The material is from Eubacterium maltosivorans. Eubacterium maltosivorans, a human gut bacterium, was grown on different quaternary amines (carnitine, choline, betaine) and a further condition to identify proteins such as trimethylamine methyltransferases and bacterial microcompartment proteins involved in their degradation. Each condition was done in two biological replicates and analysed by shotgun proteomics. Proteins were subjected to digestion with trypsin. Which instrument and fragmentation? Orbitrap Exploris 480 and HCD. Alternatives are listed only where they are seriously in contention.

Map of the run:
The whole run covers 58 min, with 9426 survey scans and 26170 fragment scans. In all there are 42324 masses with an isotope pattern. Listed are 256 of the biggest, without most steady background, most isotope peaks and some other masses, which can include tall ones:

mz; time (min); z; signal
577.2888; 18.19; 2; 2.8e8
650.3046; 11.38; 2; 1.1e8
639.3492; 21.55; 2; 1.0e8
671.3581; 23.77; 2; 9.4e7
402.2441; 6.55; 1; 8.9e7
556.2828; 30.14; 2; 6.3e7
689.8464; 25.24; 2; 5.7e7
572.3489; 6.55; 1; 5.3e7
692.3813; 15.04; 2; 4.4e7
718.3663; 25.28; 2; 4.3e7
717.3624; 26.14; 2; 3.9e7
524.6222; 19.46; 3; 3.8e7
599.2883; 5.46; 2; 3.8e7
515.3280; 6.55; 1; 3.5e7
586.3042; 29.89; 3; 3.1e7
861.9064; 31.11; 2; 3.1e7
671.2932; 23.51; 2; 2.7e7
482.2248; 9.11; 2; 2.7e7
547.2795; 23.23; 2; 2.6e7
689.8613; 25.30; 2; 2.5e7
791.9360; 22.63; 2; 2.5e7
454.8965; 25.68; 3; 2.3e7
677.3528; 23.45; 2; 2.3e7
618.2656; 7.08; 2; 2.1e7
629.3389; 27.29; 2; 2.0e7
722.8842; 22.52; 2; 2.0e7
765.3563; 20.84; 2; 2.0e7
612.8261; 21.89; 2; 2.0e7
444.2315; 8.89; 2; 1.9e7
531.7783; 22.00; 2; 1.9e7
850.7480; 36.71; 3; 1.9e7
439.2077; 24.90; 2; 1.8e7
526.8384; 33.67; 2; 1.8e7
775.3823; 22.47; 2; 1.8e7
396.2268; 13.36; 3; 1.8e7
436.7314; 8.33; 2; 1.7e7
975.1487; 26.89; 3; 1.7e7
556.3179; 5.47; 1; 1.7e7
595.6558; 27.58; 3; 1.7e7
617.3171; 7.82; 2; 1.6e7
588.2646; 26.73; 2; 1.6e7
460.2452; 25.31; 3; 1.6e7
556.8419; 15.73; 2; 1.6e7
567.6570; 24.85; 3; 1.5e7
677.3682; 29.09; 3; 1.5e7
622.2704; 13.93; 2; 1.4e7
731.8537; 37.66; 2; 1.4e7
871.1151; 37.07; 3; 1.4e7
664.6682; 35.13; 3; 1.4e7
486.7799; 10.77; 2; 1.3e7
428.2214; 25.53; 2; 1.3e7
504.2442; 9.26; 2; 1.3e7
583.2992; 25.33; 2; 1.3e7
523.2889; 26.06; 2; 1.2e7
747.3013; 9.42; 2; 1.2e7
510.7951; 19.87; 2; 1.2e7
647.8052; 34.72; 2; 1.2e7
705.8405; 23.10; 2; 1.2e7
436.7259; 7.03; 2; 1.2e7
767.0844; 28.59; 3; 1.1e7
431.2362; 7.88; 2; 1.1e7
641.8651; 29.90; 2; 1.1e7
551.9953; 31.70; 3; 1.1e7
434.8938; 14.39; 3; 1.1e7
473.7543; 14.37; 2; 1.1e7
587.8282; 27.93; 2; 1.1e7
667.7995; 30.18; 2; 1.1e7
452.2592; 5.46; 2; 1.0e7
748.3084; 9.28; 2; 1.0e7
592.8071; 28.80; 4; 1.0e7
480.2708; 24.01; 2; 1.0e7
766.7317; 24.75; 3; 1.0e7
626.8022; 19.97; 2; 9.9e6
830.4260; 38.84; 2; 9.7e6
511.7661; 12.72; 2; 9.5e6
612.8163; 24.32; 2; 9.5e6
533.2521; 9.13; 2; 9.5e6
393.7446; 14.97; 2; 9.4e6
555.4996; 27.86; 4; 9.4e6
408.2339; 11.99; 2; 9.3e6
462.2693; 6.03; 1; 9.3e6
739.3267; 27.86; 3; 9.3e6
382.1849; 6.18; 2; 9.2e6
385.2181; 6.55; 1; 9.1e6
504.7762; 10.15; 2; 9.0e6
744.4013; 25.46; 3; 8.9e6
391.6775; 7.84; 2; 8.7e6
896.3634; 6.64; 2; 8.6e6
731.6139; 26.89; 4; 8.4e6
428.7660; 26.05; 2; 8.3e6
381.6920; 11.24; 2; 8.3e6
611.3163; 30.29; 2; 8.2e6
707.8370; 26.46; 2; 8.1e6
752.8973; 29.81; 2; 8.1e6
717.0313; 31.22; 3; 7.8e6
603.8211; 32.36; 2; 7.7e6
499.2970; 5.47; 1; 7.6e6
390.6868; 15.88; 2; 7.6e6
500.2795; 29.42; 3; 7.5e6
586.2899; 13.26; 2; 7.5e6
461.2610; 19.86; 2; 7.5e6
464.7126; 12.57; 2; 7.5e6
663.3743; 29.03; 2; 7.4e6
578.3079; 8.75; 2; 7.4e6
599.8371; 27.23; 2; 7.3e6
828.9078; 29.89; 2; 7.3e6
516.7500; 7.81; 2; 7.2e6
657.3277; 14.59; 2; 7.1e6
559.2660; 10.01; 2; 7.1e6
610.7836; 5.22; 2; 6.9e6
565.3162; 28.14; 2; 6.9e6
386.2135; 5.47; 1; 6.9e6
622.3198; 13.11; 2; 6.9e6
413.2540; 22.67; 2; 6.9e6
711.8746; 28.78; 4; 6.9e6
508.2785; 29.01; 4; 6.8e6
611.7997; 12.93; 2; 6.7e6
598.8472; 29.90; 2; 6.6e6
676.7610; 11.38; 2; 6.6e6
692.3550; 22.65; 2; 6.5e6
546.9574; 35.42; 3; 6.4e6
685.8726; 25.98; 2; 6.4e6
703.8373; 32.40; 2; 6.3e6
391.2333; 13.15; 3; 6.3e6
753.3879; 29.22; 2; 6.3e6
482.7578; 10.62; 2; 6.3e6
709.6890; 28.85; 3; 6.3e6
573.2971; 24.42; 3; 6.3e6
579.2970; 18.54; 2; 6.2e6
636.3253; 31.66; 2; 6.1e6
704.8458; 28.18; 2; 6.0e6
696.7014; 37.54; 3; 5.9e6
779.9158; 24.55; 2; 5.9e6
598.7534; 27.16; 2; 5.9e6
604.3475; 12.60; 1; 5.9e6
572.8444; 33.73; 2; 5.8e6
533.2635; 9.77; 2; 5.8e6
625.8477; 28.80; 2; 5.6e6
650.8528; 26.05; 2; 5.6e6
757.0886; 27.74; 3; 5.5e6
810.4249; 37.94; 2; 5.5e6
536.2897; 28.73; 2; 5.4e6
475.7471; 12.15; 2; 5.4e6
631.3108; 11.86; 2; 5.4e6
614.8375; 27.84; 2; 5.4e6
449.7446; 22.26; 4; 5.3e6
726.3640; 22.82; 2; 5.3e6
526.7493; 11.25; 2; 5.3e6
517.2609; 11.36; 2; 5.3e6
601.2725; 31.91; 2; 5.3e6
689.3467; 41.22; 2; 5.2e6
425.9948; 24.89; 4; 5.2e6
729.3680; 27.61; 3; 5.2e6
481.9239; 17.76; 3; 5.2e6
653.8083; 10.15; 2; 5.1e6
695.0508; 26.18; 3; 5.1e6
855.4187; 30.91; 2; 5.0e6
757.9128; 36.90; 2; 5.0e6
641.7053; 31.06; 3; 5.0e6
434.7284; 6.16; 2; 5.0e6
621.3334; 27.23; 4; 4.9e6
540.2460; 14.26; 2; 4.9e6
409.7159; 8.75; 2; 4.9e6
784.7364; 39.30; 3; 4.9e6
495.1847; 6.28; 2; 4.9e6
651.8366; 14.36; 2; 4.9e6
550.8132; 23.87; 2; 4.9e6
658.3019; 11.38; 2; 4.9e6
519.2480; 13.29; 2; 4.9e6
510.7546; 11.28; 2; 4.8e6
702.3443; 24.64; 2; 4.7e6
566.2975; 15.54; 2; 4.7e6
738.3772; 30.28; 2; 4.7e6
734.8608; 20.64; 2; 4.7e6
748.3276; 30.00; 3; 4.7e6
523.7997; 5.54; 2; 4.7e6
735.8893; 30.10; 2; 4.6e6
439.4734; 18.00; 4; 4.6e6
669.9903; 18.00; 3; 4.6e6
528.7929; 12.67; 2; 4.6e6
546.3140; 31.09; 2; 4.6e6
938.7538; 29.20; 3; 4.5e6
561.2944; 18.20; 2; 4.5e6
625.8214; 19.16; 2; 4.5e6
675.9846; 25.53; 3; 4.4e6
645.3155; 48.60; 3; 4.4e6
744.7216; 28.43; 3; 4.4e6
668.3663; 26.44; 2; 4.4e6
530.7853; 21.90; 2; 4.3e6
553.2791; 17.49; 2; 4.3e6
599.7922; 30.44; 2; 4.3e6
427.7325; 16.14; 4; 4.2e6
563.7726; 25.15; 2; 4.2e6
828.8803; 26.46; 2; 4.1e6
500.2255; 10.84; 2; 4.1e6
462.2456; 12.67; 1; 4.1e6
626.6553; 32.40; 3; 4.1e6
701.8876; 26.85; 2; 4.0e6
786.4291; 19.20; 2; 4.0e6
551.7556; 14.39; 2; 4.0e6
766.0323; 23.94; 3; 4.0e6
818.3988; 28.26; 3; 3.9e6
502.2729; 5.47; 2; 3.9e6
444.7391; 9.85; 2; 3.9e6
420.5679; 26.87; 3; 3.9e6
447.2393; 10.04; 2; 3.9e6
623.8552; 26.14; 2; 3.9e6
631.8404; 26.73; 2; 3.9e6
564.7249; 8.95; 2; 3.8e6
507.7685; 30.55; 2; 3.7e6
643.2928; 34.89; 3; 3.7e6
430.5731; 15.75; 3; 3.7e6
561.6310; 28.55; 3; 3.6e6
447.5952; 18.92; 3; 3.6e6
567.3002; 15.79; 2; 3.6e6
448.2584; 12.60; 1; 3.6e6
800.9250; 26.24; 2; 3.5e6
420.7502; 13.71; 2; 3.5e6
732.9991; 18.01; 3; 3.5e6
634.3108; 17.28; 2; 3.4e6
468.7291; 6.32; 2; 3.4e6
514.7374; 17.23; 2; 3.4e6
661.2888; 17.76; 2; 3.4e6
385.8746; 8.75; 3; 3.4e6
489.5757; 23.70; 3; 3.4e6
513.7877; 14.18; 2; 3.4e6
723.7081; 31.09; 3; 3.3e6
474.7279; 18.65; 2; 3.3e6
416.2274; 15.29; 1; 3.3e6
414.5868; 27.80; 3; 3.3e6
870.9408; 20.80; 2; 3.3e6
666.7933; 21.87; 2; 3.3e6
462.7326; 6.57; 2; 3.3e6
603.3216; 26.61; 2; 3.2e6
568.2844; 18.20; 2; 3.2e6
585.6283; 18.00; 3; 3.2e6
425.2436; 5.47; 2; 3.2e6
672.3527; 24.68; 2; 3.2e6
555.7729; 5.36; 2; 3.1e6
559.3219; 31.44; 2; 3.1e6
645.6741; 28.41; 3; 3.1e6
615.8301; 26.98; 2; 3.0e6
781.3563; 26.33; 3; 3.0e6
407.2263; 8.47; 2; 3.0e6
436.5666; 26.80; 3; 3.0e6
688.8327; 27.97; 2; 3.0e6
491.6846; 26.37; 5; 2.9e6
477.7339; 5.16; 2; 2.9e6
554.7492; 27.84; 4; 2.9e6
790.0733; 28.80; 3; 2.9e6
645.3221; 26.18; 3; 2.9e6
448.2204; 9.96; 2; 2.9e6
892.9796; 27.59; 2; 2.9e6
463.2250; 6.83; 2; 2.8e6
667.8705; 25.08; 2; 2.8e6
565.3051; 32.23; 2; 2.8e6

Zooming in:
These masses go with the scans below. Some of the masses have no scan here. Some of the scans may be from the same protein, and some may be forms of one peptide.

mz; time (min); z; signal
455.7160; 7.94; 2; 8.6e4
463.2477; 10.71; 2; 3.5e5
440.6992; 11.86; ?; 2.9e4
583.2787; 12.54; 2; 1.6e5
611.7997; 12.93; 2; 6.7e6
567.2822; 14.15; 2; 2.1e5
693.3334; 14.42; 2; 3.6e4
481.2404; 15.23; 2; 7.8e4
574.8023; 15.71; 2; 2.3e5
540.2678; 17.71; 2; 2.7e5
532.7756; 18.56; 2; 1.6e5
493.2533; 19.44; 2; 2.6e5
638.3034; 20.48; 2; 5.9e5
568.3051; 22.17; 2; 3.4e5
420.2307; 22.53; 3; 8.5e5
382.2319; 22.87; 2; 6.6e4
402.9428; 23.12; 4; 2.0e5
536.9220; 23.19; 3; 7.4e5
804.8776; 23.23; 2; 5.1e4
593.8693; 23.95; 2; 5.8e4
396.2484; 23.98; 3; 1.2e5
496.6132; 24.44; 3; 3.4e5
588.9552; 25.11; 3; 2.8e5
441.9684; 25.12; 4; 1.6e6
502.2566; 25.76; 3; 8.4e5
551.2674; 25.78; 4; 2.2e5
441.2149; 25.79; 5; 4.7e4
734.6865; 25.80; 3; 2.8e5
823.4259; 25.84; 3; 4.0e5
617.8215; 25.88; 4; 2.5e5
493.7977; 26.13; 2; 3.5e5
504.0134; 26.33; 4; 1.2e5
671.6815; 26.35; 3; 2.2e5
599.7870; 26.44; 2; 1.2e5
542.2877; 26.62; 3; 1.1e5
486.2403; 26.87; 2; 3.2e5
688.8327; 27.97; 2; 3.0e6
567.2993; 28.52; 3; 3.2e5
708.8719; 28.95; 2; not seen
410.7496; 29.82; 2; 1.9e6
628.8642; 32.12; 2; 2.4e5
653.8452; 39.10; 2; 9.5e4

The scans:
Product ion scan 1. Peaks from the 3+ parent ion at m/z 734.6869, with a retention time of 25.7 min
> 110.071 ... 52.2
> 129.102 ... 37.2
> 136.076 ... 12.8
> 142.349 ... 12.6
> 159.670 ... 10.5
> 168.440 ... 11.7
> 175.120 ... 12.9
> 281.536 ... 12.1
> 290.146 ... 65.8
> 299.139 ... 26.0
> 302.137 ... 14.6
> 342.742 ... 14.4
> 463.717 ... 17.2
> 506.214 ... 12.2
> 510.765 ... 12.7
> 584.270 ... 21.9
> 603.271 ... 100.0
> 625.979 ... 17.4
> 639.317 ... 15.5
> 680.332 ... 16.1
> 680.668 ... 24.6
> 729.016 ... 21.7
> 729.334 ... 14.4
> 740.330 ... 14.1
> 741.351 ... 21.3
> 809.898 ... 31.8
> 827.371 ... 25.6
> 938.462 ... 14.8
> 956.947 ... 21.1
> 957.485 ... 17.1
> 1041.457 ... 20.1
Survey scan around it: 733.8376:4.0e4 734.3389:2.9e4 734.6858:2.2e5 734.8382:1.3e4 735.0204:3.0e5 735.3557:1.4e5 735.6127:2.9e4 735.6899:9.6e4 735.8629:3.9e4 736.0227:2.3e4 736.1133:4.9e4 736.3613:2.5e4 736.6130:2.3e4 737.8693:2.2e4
What it could be:
1. YYKEHVDILDVSHPTDDR, probability 99%
Peak labels:
y1: 175.120
y2: 290.146
y4: 506.214
y5: 603.271
y5^2+: 302.137
y6: 740.330
y7: 827.371
y8^2+: 463.717
y9: 1041.457
y13^2+: 741.351
y14^2+: 809.898
y16^2+: 938.462
y16^3+: 625.979
y17^3+: 680.332
b4: 584.270
b16^2+: 956.947
a2: 299.139
p-NH3^3+: 729.016
imm H: 110.071
imm Y: 136.076
y17^3+ 13C: 680.668

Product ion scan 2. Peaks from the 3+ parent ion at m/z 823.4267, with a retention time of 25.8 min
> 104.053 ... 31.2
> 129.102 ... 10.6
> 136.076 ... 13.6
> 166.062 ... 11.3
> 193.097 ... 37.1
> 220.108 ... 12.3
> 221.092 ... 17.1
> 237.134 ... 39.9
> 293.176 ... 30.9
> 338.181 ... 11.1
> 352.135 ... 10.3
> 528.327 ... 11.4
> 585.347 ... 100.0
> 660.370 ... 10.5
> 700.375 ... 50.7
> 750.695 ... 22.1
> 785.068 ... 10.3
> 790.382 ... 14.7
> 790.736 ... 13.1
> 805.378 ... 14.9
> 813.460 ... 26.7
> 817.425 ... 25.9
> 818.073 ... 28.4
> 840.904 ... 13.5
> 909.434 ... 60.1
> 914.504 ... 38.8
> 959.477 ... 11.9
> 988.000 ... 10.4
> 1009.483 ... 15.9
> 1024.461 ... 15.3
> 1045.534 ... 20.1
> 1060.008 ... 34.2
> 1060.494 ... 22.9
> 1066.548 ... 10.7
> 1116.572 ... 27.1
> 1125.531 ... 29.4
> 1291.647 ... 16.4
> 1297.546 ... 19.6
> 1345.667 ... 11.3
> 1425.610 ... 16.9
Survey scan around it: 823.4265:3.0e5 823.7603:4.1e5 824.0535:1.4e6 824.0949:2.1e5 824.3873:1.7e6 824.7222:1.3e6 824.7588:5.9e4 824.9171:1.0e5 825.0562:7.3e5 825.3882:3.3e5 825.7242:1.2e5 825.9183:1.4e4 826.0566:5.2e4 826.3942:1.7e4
What it could be:
1. VHTGVGVAEVEVSDDSVKASLANGK, probability 90%
Peak labels:
y7: 660.370
y13: 1291.647
y19^2+: 959.477
y20^2+: 988.000
y23^2+: 1116.572
b2: 237.134
b3: 338.181
b17^2+: 840.904
y1-H2O: 129.102
p-H2O^3+: 817.425
Probably mixed in: GYMTTVHAYTGDQMTLDGPQRK (3+), giving b2 221.092, y4 528.327, y5 585.347, y6 700.375, y7 813.460, y8 914.504, b9 1024.461, b12 1297.546, b13 1425.610

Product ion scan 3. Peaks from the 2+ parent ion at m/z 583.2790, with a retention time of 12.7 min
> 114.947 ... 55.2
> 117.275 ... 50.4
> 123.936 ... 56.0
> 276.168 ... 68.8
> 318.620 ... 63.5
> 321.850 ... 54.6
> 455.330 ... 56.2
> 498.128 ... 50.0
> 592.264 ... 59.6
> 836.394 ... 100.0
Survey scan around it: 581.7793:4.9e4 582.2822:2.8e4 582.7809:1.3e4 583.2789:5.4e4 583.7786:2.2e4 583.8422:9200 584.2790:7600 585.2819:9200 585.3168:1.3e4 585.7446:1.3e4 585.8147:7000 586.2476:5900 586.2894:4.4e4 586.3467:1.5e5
What it could be:
1. LSEMINSDTR, probability 90%
Peak labels:
y2: 276.168
y5: 592.264
y7: 836.394

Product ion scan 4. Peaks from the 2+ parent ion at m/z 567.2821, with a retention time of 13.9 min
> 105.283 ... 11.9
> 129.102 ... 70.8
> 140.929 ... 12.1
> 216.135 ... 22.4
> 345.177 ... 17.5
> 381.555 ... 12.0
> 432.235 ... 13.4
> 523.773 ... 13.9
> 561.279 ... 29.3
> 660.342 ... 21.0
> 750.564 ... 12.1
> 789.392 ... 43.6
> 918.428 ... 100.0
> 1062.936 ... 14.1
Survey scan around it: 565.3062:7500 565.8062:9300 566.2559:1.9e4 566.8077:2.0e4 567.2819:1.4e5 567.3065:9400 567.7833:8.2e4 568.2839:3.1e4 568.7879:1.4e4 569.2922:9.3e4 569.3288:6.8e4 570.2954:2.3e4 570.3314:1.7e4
What it could be:
1. SKEEVEAWR, probability 99%
Peak labels:
y3: 432.235
y4: 561.279
y5: 660.342
y6: 789.392
y7: 918.428
y8^2+: 523.773
b2: 216.135
b3: 345.177

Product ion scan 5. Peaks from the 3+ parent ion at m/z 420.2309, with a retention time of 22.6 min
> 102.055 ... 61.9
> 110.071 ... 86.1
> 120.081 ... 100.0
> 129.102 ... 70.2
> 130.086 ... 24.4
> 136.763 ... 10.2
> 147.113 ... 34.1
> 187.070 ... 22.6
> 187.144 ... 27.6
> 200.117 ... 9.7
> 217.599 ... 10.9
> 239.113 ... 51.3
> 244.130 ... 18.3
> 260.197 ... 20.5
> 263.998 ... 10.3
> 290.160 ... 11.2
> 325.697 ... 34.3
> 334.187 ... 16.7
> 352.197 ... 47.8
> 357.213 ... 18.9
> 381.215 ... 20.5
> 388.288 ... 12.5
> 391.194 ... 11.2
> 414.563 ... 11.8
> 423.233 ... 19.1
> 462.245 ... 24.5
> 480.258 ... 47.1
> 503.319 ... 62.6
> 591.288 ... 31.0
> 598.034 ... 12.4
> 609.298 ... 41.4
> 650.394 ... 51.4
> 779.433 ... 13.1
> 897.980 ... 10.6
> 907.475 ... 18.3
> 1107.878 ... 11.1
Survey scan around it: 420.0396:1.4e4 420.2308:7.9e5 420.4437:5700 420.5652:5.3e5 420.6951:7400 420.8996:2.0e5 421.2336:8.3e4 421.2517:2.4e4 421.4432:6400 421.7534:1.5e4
What it could be:
1. HTIAGEFDKIK, probability 99%
Peak labels:
y1: 147.113
y2: 260.197
y3: 388.288
y4: 503.319
y5: 650.394
y5^2+: 325.697
y6: 779.433
y8: 907.475
b2: 239.113
b3: 352.197
b4: 423.233
b5: 480.258
b6: 609.298
y1-H2O: 129.102
y1-NH3: 130.086
y6-H2O^2+: 381.215
b3-H2O: 334.187
b5-H2O: 462.245
b6-H2O: 591.288
GE internal: 187.070
DK internal: 244.130
DKI internal: 357.213
FDK internal: 391.194
imm E: 102.055
imm H: 110.071
imm F: 120.081

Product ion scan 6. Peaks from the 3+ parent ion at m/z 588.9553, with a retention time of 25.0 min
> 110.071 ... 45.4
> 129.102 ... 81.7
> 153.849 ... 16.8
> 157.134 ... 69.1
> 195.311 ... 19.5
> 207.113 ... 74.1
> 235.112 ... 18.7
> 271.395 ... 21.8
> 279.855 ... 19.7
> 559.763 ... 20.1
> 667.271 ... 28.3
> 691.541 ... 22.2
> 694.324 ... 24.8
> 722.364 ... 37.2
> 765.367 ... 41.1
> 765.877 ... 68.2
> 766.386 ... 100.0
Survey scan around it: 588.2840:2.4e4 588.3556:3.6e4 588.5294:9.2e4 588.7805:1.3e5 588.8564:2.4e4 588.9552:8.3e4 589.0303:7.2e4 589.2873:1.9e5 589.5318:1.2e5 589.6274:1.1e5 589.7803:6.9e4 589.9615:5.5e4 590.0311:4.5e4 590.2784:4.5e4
What it could be:
1. SFSGNKEHLAEMMKR, probability 90%
Peak labels:
y5: 694.324
y6: 765.367
y12^2+: 722.364
y13^2+: 765.877
b2: 235.112
a2: 207.113
imm H: 110.071

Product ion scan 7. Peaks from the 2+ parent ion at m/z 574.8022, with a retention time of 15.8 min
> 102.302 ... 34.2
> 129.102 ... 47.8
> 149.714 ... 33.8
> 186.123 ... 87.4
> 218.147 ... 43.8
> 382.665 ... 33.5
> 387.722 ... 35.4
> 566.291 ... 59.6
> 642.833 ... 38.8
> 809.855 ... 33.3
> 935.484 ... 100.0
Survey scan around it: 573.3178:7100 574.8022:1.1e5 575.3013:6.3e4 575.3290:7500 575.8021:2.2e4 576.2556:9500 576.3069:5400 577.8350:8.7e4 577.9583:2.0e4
What it could be:
1. NVDKLTEMAK, probability 60%
2. something else, probability 40%
Peak labels:
y2: 218.147
y8: 935.484
y1-H2O: 129.102
a2: 186.123
p-NH3^2+: 566.291

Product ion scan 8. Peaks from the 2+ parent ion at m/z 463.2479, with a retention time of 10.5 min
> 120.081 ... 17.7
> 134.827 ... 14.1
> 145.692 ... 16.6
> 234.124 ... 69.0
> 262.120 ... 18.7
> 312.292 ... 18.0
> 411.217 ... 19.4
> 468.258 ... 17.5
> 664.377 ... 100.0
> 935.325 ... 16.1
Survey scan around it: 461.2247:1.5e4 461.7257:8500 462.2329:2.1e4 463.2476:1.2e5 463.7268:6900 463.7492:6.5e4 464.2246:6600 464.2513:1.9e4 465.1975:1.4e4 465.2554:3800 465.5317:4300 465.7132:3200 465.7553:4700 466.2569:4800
What it could be:
1. NFPVHSPK, probability 90%
Peak labels:
y4: 468.258
y6: 664.377
b2: 262.120
a2: 234.124
imm F: 120.081

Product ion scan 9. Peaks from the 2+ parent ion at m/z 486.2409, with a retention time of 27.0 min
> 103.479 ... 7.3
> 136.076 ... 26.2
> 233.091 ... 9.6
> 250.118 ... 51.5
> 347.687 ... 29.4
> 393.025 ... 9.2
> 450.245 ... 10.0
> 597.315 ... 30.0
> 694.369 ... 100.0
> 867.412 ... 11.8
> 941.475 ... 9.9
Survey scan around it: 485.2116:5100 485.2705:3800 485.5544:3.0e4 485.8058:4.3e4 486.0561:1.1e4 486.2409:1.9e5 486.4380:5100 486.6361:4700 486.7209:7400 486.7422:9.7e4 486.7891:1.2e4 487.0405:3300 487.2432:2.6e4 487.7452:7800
What it could be:
1. NYPFQFR, probability 98%
Peak labels:
y3: 450.245
y4: 597.315
y5: 694.369
y5^2+: 347.687
a2: 250.118
imm Y: 136.076

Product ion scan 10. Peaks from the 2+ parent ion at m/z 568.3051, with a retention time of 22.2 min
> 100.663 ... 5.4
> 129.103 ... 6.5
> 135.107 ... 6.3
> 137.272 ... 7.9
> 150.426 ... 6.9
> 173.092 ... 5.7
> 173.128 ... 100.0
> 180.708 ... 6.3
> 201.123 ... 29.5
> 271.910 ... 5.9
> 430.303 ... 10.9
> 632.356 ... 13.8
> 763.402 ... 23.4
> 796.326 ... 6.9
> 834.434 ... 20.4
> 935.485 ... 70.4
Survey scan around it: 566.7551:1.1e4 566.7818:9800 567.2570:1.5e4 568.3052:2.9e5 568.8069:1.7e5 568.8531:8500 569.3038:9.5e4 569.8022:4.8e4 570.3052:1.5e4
What it could be:
1. TVTAMSDGILK, probability 99%
Peak labels:
y4: 430.303
y6: 632.356
y7: 763.402
y8: 834.434
y9: 935.485
b2: 201.123
y1-H2O: 129.103
a2: 173.128
TA internal: 173.092

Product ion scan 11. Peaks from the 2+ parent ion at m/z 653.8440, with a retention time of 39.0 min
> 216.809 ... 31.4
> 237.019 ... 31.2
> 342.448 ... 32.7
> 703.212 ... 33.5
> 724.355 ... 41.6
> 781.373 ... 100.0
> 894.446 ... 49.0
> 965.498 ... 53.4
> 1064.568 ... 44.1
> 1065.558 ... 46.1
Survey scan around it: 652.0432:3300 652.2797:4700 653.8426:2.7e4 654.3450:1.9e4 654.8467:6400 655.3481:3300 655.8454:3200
What it could be:
1. ELVALGMLMSSR, probability 90%
Peak labels:
y6: 724.355
y7: 781.373
y9: 965.498
y10: 1064.568

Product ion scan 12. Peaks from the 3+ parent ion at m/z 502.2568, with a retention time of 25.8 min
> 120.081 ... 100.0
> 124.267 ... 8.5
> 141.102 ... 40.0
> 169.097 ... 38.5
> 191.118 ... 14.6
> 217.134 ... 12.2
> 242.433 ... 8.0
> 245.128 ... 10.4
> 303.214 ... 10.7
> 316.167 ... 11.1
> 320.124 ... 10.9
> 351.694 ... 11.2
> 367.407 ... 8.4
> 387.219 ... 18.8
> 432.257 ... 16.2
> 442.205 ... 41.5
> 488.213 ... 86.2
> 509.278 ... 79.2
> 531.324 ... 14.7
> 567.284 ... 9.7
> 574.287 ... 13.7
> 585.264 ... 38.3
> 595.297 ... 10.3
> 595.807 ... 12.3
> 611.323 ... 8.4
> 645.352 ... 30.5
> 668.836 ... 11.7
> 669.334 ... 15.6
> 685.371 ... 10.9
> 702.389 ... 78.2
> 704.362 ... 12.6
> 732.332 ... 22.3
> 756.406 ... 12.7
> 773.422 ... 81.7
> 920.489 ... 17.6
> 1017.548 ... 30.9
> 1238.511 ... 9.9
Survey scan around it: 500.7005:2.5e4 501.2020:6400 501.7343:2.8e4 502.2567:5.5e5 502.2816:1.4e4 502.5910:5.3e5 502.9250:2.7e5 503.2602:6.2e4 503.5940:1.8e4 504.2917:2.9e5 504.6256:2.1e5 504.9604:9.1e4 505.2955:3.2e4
What it could be:
1. PAFGDPFAGNVERK, probability 99%
Peak labels:
y2: 303.214
y3: 432.257
y4: 531.324
y6: 702.389
y6^2+: 351.694
y7: 773.422
y7^2+: 387.219
y8: 920.489
y9: 1017.548
y9^2+: 509.278
y11^2+: 595.297
y12^2+: 668.836
y13^2+: 704.362
b2: 169.097
b3: 316.167
b5: 488.213
b6: 585.264
b7: 732.332
y6-NH3: 685.371
y7-NH3: 756.406
a2: 141.102
PF-CO internal: 217.134
PF internal: 245.128
FGD internal: 320.124
imm F: 120.081
y12^2+ 13C: 669.334

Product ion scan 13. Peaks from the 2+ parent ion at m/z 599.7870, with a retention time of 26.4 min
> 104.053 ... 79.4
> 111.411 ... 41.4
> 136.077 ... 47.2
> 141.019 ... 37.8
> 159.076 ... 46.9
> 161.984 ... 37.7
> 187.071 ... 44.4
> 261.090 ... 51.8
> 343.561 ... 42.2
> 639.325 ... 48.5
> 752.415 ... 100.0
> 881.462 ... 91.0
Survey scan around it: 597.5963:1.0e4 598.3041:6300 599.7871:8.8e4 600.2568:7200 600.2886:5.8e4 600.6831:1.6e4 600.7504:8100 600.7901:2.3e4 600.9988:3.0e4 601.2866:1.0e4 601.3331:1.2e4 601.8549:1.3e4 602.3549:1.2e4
What it could be:
1. GEMEIYDLTK, probability 90%
Peak labels:
y5: 639.325
y6: 752.415
y7: 881.462
b2: 187.071
a2: 159.076
EM internal: 261.090
imm M: 104.053
imm Y: 136.077

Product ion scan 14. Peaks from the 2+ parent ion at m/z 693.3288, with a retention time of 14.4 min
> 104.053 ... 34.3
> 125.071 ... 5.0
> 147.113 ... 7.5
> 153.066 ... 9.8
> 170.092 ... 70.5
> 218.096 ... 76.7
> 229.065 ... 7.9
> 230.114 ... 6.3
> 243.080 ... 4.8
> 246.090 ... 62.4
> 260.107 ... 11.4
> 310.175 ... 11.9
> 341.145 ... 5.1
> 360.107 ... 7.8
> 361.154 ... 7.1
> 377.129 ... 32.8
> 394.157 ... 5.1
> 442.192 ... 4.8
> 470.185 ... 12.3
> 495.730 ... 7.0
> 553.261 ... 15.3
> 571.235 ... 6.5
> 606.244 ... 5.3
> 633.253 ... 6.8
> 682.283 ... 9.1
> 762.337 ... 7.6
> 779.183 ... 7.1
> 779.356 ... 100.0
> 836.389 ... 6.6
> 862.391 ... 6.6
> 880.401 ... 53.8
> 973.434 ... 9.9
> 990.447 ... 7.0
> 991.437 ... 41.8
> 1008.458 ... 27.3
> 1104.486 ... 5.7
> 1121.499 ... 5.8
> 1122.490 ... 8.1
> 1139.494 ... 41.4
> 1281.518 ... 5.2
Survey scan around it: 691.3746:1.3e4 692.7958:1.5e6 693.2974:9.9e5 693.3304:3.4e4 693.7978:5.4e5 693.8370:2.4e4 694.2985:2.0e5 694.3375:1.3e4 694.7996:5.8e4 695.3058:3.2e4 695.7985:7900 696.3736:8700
What it could be: none found

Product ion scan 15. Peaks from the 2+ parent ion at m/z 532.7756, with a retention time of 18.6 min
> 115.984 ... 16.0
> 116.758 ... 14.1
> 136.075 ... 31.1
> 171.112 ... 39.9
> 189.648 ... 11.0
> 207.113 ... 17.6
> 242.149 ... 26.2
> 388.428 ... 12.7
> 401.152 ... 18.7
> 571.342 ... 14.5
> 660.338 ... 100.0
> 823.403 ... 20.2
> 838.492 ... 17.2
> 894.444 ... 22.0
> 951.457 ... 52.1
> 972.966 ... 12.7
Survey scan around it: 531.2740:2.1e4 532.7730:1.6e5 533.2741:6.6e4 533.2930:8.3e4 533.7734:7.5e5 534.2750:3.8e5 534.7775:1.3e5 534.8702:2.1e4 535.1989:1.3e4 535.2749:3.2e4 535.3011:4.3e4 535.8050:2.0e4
What it could be:
1. LGAYPC(pam)ELK, probability 70%
2. something else, probability 30%
Peak labels:
y5: 660.338
y6: 823.403
y7: 894.444
y8: 951.457
b2: 171.112
b3: 242.149
imm Y: 136.075

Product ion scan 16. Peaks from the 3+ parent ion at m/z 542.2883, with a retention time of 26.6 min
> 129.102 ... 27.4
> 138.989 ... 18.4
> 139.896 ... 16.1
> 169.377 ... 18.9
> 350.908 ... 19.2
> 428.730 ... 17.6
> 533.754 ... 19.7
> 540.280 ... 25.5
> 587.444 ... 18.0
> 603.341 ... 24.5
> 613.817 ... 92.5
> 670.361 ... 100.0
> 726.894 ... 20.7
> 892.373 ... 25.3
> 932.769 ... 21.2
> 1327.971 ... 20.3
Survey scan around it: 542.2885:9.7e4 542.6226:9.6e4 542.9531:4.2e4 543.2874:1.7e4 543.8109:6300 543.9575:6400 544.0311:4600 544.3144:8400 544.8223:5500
What it could be:
1. GDILFINDRDKYR, probability 90%
Peak labels:
y8^2+: 540.280
y9^2+: 613.817
y10^2+: 670.361
y11^2+: 726.894

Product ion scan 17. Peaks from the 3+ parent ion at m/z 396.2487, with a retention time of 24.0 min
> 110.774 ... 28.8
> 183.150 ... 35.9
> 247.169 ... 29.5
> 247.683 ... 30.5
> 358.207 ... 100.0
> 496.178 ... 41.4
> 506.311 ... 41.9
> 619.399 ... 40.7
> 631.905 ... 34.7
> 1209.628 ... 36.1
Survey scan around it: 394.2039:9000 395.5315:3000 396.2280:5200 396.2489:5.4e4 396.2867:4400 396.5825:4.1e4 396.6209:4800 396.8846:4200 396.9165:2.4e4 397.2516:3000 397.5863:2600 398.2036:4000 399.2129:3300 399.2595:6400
What it could be:
1. IAHAILPIPNK, probability 90%
Peak labels:
y3: 358.207
b5: 506.311
b6: 619.399

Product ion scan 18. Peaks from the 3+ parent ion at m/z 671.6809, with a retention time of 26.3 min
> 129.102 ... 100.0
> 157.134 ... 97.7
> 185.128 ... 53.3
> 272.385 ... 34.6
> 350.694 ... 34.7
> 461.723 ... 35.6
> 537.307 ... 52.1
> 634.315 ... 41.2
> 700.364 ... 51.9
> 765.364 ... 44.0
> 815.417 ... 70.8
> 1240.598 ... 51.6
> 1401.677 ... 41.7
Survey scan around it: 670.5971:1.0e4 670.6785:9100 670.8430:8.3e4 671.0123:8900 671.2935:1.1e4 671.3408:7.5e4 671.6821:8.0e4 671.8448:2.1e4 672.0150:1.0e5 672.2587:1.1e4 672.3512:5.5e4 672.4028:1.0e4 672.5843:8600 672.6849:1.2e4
What it could be:
1. LAAEVKDLDTEQYFSKR, probability 90%
Peak labels:
y4: 537.307
y5: 700.364
y5^2+: 350.694
y11: 1401.677
b2: 185.128
a2: 157.134

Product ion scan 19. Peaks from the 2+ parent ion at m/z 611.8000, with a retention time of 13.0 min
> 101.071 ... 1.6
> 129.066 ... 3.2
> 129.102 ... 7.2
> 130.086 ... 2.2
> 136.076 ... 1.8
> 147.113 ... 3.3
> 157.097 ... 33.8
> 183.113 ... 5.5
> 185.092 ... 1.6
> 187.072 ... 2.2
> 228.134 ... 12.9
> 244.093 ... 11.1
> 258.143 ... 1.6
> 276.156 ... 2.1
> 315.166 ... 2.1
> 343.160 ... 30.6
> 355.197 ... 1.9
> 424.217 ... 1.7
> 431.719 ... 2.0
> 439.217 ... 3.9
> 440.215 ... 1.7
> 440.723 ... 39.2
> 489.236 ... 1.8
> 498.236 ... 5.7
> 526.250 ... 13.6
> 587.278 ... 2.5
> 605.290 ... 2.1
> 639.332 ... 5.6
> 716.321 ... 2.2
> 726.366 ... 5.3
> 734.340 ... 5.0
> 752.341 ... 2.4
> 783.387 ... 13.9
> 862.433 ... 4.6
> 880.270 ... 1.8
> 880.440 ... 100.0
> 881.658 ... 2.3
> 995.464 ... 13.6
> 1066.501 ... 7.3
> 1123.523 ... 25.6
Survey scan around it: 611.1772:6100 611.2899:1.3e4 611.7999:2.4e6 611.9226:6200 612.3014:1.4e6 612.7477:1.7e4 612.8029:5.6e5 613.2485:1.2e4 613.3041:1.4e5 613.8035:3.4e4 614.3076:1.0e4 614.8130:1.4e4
What it could be:
1. VGADPGSISYEK, probability 99%
Peak labels:
y1: 147.113
y2: 276.156
y3: 439.217
y4: 526.250
y5: 639.332
y6: 726.366
y7: 783.387
y8: 880.440
y8^2+: 440.723
y9: 995.464
y9^2+: 498.236
y10: 1066.501
y11: 1123.523
b2: 157.097
b3: 228.134
b4: 343.160
b5: 440.215
y1-NH3: 130.086
y2-H2O: 258.143
y8-H2O: 862.433
y8-H2O^2+: 431.719
y9-H2O^2+: 489.236
a2: 129.102
a4: 315.166
GA-CO internal: 101.071
GA internal: 129.066
AD internal: 187.072
GAD internal: 244.093
PGSI internal: 355.197
PGSISY internal: 605.290
imm Y: 136.076

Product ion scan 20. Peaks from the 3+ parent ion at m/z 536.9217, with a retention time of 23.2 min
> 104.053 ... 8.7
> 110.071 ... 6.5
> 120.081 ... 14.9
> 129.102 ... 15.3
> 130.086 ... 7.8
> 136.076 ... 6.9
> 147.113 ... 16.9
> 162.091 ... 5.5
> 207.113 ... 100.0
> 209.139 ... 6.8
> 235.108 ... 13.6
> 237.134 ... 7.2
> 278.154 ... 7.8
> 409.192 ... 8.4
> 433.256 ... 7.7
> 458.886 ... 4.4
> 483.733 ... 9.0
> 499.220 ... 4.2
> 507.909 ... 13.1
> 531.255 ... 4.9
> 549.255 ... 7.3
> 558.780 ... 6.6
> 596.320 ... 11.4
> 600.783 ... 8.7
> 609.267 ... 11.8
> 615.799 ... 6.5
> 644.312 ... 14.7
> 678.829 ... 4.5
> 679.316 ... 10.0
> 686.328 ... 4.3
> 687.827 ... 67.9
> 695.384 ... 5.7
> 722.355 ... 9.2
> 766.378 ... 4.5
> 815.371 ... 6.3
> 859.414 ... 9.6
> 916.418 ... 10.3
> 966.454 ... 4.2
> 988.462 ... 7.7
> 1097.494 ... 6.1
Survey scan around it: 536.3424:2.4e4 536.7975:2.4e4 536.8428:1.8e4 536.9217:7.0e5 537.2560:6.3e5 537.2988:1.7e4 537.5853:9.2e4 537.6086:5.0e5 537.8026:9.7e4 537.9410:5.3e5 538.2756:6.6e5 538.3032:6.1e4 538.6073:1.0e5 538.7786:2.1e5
Against scan 6, the neutral mass is about 156.10 Da lighter. Shared peaks include that scan's b2. Moved by the same mass, divided by the ion's charge: that scan's y6 to 609.267 (y5 here), y12^2+ to 644.312 (y11^2+ here), y13^2+ to 687.827 (y12^2+ here).
What it could be:
1. SFSGNKEHLAEMMK, probability 99%
Peak labels:
y1: 147.113
y2: 278.154
y3: 409.192
y5: 609.267
y6: 722.355
y7: 859.414
y8: 988.462
y9^2+: 558.780
y10^2+: 615.799
y11^2+: 644.312
y12^2+: 687.827
y12^3+: 458.886
y13^3+: 507.909
b2: 235.108
b11^2+: 600.783
y1-H2O: 129.102
y1-NH3: 130.086
y12-H2O^2+: 678.829
y12-NH3^2+: 679.316
a2: 207.113
imm M: 104.053
imm H: 110.071
imm F: 120.081

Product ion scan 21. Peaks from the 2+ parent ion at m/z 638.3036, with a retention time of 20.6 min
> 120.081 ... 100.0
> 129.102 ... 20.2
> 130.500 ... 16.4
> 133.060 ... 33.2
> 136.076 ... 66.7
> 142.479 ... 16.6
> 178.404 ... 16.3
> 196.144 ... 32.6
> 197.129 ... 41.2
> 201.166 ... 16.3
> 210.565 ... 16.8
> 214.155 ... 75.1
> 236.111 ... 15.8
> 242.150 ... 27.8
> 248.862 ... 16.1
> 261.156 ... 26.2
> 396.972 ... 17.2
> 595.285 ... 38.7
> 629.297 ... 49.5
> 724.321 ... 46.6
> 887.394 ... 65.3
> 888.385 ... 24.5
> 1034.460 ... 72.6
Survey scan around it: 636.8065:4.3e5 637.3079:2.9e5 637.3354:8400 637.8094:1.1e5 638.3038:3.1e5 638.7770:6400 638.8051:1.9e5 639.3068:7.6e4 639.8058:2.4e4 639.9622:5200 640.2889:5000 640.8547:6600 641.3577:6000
What it could be:
1. QLFYENGYNK, probability 99%
Peak labels:
y2: 261.156
y5: 595.285
y6: 724.321
y7: 887.394
y8: 1034.460
b2: 242.150
y1-H2O: 129.102
a2: 214.155
p-H2O^2+: 629.297
imm F: 120.081
imm Y: 136.076

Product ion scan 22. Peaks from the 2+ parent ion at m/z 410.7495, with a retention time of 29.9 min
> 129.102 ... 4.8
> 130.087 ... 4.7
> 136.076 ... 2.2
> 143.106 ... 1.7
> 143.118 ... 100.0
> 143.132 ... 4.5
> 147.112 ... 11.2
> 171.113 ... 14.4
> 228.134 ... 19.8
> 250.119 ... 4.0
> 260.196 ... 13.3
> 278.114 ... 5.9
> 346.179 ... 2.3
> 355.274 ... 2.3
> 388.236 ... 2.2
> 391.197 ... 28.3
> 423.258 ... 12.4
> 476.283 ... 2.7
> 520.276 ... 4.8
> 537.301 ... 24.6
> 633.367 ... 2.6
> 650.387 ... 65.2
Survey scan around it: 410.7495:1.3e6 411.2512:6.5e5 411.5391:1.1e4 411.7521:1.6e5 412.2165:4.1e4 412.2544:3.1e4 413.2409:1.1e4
What it could be:
1. GLLNYLK, probability 98%
Peak labels:
y1: 147.112
y2: 260.196
y3: 423.258
y4: 537.301
y5: 650.387
b2: 171.113
y1-H2O: 129.102
y1-NH3: 130.087
y4-NH3: 520.276
a2: 143.118
LN internal: 228.134
NY-CO internal: 250.119
NY internal: 278.114
LNY internal: 391.197
imm Y: 136.076

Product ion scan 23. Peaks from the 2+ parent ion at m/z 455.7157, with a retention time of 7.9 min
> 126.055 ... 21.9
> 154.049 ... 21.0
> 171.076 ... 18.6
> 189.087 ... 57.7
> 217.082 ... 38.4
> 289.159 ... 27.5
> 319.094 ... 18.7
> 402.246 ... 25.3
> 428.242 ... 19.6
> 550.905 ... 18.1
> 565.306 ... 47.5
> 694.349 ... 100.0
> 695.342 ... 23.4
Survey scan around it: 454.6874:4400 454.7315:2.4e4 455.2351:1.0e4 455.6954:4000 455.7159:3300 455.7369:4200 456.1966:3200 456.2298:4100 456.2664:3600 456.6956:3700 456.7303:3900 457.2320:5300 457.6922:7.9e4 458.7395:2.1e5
What it could be:
1. SEEYINR, probability 99%
Peak labels:
y2: 289.159
y3: 402.246
y4: 565.306
y5: 694.349
b2: 217.082
a2: 189.087

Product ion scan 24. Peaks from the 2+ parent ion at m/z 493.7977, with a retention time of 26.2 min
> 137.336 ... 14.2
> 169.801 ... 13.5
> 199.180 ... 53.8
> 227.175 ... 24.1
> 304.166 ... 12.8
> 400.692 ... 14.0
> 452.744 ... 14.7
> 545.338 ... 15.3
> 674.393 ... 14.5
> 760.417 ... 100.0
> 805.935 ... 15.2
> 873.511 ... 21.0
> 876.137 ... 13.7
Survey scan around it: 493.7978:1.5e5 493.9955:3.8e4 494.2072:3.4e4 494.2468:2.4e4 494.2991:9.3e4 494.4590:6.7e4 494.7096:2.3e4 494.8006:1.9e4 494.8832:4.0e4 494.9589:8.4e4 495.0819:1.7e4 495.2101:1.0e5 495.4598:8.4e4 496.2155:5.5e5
What it could be:
1. LLSGALDGLK, probability 90%
Peak labels:
y5: 545.338
y8: 760.417
y9: 873.511
b2: 227.175
a2: 199.180

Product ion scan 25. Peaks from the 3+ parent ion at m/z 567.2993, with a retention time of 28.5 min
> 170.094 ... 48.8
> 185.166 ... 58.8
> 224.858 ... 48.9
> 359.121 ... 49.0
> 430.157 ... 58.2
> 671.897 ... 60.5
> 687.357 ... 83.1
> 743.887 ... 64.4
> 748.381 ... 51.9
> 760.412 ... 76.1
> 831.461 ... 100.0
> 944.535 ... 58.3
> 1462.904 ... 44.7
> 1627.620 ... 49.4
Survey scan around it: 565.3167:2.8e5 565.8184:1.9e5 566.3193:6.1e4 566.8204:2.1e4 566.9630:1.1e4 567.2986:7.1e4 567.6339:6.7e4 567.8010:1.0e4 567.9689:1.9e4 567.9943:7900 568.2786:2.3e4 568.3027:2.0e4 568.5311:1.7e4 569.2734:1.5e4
What it could be:
1. GGVIDNEALADALKEGK, probability 90%
Peak labels:
y7: 760.412
y8: 831.461
y9: 944.535
y13^2+: 687.357
y14^2+: 743.887
DNEA internal: 430.157

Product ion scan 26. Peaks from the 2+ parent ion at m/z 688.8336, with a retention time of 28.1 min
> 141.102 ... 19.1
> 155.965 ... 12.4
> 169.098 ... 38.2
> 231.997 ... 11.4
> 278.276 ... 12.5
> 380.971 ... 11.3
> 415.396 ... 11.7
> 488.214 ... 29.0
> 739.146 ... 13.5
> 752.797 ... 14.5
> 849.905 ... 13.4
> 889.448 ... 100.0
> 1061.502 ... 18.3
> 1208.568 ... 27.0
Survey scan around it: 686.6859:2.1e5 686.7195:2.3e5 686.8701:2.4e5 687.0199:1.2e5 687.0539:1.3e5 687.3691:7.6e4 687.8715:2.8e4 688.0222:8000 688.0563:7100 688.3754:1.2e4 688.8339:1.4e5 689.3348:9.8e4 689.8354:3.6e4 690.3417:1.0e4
Against scan 12, the neutral mass is about 128.10 Da lighter. Recurring here: that scan's b2 and b5. Moved by the same mass: that scan's y9 to 889.448 (y8 here).
What it could be:
1. PAFGDPFAGNVER, probability 90%
Peak labels:
y8: 889.448
y10: 1061.502
y11: 1208.568
b2: 169.098
b5: 488.214
a2: 141.102

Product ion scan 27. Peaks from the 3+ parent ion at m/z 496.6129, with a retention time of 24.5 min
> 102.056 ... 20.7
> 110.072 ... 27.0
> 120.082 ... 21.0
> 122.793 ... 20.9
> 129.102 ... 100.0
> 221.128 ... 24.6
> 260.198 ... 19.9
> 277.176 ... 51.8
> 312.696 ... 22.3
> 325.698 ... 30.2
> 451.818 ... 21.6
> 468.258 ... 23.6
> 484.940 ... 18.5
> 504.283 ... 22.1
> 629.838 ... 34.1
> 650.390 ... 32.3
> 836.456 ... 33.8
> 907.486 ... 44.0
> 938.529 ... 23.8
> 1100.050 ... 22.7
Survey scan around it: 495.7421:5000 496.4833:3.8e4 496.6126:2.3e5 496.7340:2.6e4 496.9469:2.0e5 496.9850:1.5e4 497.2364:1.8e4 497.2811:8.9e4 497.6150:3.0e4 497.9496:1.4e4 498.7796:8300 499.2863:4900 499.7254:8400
Relative to scan 5, the neutral mass is about 229.15 Da heavier. Shared peaks include scan 5's y2, y5, y5^2+ and y8. Moved by the same mass: scan 5's b2 to 468.258 (b4 here).
What it could be:
1. TKHTIAGEFDKIK, probability 99%
Peak labels:
y2: 260.198
y5: 650.390
y5^2+: 325.698
y7: 836.456
y8: 907.486
b4: 468.258
y1-H2O: 129.102
FDKI internal: 504.283
imm E: 102.056
imm H: 110.072
imm F: 120.082

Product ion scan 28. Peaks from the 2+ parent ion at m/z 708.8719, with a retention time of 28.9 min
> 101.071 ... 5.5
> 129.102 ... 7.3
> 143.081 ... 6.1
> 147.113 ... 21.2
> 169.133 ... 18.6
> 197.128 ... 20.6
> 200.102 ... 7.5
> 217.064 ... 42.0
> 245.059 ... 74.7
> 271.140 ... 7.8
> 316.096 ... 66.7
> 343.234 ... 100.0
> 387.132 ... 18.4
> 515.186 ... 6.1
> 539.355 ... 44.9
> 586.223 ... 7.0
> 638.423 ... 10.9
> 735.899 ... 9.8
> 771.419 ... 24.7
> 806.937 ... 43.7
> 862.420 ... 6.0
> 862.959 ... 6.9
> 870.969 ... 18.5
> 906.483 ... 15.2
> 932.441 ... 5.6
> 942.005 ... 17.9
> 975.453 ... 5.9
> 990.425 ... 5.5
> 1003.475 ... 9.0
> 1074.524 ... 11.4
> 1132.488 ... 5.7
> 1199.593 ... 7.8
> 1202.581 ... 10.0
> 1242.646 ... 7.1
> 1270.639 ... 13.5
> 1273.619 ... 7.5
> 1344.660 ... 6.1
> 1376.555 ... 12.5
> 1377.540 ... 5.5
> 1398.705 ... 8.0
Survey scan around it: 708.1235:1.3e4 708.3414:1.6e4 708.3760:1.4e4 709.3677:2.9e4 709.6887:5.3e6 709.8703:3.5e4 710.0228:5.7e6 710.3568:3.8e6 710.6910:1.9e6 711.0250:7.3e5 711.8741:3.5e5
What it could be: none found

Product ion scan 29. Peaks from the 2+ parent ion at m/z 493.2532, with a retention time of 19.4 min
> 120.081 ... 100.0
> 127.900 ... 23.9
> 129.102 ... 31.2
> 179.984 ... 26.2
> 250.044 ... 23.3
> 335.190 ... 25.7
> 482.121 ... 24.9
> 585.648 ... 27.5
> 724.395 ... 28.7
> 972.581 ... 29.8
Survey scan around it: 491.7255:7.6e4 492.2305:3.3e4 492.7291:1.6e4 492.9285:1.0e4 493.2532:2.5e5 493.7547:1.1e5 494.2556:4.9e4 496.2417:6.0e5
What it could be:
1. FNEFITSK, probability 90%
Peak labels:
y3: 335.190
y6: 724.395
y1-H2O: 129.102
imm F: 120.081

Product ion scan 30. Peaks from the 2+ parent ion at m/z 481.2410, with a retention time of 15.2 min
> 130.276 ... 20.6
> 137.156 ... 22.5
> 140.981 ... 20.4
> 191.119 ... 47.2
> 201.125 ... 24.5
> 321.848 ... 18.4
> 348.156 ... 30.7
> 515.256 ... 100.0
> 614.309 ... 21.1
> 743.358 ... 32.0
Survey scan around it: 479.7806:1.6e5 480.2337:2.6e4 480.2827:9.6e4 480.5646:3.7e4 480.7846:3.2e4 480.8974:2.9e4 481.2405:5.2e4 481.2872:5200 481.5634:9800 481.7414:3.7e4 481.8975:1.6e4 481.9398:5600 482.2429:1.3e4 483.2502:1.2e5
What it could be:
1. AFEVPEGGR, probability 90%
Peak labels:
y5: 515.256
y7: 743.358
b3: 348.156
a2: 191.119

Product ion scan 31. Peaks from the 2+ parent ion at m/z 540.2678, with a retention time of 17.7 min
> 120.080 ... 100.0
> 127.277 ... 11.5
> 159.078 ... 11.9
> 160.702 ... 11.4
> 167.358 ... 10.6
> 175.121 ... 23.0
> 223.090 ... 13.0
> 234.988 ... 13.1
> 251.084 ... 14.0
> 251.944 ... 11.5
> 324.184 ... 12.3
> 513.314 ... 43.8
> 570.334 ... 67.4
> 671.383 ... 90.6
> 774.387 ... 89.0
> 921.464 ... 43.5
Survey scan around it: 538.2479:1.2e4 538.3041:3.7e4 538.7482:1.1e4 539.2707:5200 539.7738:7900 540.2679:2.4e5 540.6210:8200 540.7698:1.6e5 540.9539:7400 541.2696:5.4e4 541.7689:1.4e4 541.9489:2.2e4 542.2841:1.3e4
What it could be:
1. GTFCTGPQIR, probability 99%
Peak labels:
y1: 175.121
y4: 513.314
y5: 570.334
y6: 671.383
y7: 774.387
y8: 921.464
b2: 159.078
FC-CO internal: 223.090
FC internal: 251.084
imm F: 120.080

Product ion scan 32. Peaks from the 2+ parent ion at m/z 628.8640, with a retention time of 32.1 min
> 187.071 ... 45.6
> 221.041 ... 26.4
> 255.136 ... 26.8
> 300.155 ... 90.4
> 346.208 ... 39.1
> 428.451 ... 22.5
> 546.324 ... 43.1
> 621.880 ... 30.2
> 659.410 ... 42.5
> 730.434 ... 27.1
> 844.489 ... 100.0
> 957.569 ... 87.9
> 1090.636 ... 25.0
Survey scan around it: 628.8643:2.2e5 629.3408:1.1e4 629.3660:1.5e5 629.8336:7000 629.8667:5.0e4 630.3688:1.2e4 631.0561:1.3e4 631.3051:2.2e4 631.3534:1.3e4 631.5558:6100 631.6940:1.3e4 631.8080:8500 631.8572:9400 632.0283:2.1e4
What it could be:
1. DALINALSIAQK, probability 99%
Peak labels:
y3: 346.208
y5: 546.324
y6: 659.410
y7: 730.434
y8: 844.489
y9: 957.569
b2: 187.071
b3: 300.155

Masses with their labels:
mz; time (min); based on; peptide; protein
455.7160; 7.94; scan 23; SEEYINR; pyk
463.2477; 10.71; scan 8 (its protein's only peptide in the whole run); NFPVHSPK; rplS (rests on one peptide)
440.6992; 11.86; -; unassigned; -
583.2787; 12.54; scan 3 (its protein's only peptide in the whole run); LSEMINSDTR; Type I-B CRISPR-associated protein Cas8b/Csh1 (A0A4P9CAB0) (rests on one peptide)
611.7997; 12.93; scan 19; VGADPGSISYEK; folD
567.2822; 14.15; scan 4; SKEEVEAWR; Thiamine pyrophosphate-dependent dehydrogenase E1 component subunit alpha (A0A4V1GLY3)
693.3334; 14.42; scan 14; unassigned; -
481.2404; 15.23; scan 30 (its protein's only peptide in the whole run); AFEVPEGGR; gyrA (rests on one peptide)
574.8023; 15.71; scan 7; NVDKLTEMAK (uncertain); Aldehyde dehydrogenase EutE (A0A4P9CFU1), if the peptide is right
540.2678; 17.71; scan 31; GTFCTGPQIR; Aquaporin family protein (A0A4P9CCX4)
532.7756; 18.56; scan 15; LGAYPC(pam)ELK (uncertain); pyrG, if the peptide is right
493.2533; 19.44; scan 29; FNEFITSK; ribH
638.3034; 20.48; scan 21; QLFYENGYNK; TetR/AcrR family transcriptional regulator (A0A4P9CBQ2)
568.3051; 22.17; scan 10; TVTAMSDGILK; folE
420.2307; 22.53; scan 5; HTIAGEFDKIK; Uncharacterized protein (A0A2A5TG40)
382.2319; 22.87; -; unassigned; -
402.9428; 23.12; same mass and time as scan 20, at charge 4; SFSGNKEHLAEMMK; 2-oxoacid:ferredoxin oxidoreductase subunit beta (A0A4V1GMD7)
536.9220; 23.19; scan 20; SFSGNKEHLAEMMK; 2-oxoacid:ferredoxin oxidoreductase subunit beta (A0A4V1GMD7)
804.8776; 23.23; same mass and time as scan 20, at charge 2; SFSGNKEHLAEMMK; 2-oxoacid:ferredoxin oxidoreductase subunit beta (A0A4V1GMD7)
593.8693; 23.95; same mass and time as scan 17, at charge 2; IAHAILPIPNK; Aquaporin family protein (A0A4P9CCX4)
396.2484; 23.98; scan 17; IAHAILPIPNK; Aquaporin family protein (A0A4P9CCX4)
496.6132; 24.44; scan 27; TKHTIAGEFDKIK; Uncharacterized protein (A0A2A5TG40)
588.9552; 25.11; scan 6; SFSGNKEHLAEMMKR; 2-oxoacid:ferredoxin oxidoreductase subunit beta (A0A4V1GMD7)
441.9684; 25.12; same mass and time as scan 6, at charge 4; SFSGNKEHLAEMMKR; 2-oxoacid:ferredoxin oxidoreductase subunit beta (A0A4V1GMD7)
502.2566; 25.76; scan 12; PAFGDPFAGNVERK; Ubiquinone biosynthesis protein COQ7 (A0A4V1GLS4)
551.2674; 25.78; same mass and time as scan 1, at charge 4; YYKEHVDILDVSHPTDDR; 2-oxoacid:ferredoxin oxidoreductase subunit beta (A0A4V1GMD7)
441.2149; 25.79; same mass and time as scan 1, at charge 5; YYKEHVDILDVSHPTDDR; 2-oxoacid:ferredoxin oxidoreductase subunit beta (A0A4V1GMD7)
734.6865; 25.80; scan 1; YYKEHVDILDVSHPTDDR; 2-oxoacid:ferredoxin oxidoreductase subunit beta (A0A4V1GMD7)
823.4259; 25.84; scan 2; VHTGVGVAEVEVSDDSVKASLANGK; lpdA
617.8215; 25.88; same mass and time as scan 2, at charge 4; VHTGVGVAEVEVSDDSVKASLANGK; lpdA
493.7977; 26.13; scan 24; LLSGALDGLK; ribH
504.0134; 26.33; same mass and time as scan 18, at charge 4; LAAEVKDLDTEQYFSKR; fabF
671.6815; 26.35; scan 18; LAAEVKDLDTEQYFSKR; fabF
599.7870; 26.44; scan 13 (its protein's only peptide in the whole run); GEMEIYDLTK; ileS (rests on one peptide)
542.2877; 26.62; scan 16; GDILFINDRDKYR; Thymidine kinase (A0A4P9CBW5)
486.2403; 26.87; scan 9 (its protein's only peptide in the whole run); NYPFQFR; choloylglycine hydrolase (A0A4P9C8U8) (rests on one peptide)
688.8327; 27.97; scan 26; PAFGDPFAGNVER; Ubiquinone biosynthesis protein COQ7 (A0A4V1GLS4)
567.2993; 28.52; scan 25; GGVIDNEALADALKEGK; Hydroxyacid dehydrogenase (A0A4P9C3H0)
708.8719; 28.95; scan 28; unassigned; -
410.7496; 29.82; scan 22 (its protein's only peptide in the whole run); GLLNYLK; rpsO (rests on one peptide)
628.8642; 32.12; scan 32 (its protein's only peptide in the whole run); DALINALSIAQK; dnaN (rests on one peptide)
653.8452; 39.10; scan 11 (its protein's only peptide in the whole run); ELVALGMLMSSR; D-3-phosphoglycerate dehydrogenase (A0A4P9CDB3) (rests on one peptide)

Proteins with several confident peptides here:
- Scans 1, 6 and 20: 3 peptides of 2-oxoacid:ferredoxin oxidoreductase subunit beta (CPZ25_016875, A0A4V1GMD7). These scans cover residues 165-179 and 206-223 of its 281 residues.
- Scans 5 and 27: 2 peptides of Uncharacterized protein (CPZ25_004985, A0A2A5TG40). These scans cover residues 2-14 of its 68 residues.
- Scans 12 and 26: 2 peptides of Ubiquinone biosynthesis protein COQ7 (CPZ25_005455, A0A4V1GLS4). These scans cover residues 2-15 of its 120 residues.
- Scans 17 and 31: 2 peptides of Aquaporin family protein (CPZ25_002935, A0A4P9CCX4). These scans cover residues 119-128 and 198-208 of its 240 residues.
- Scans 24 and 29: 2 peptides of 6,7-dimethyl-8-ribityllumazine synthase (ribH, A0A4P9C573). These scans cover residues 22-39 of its 155 residues.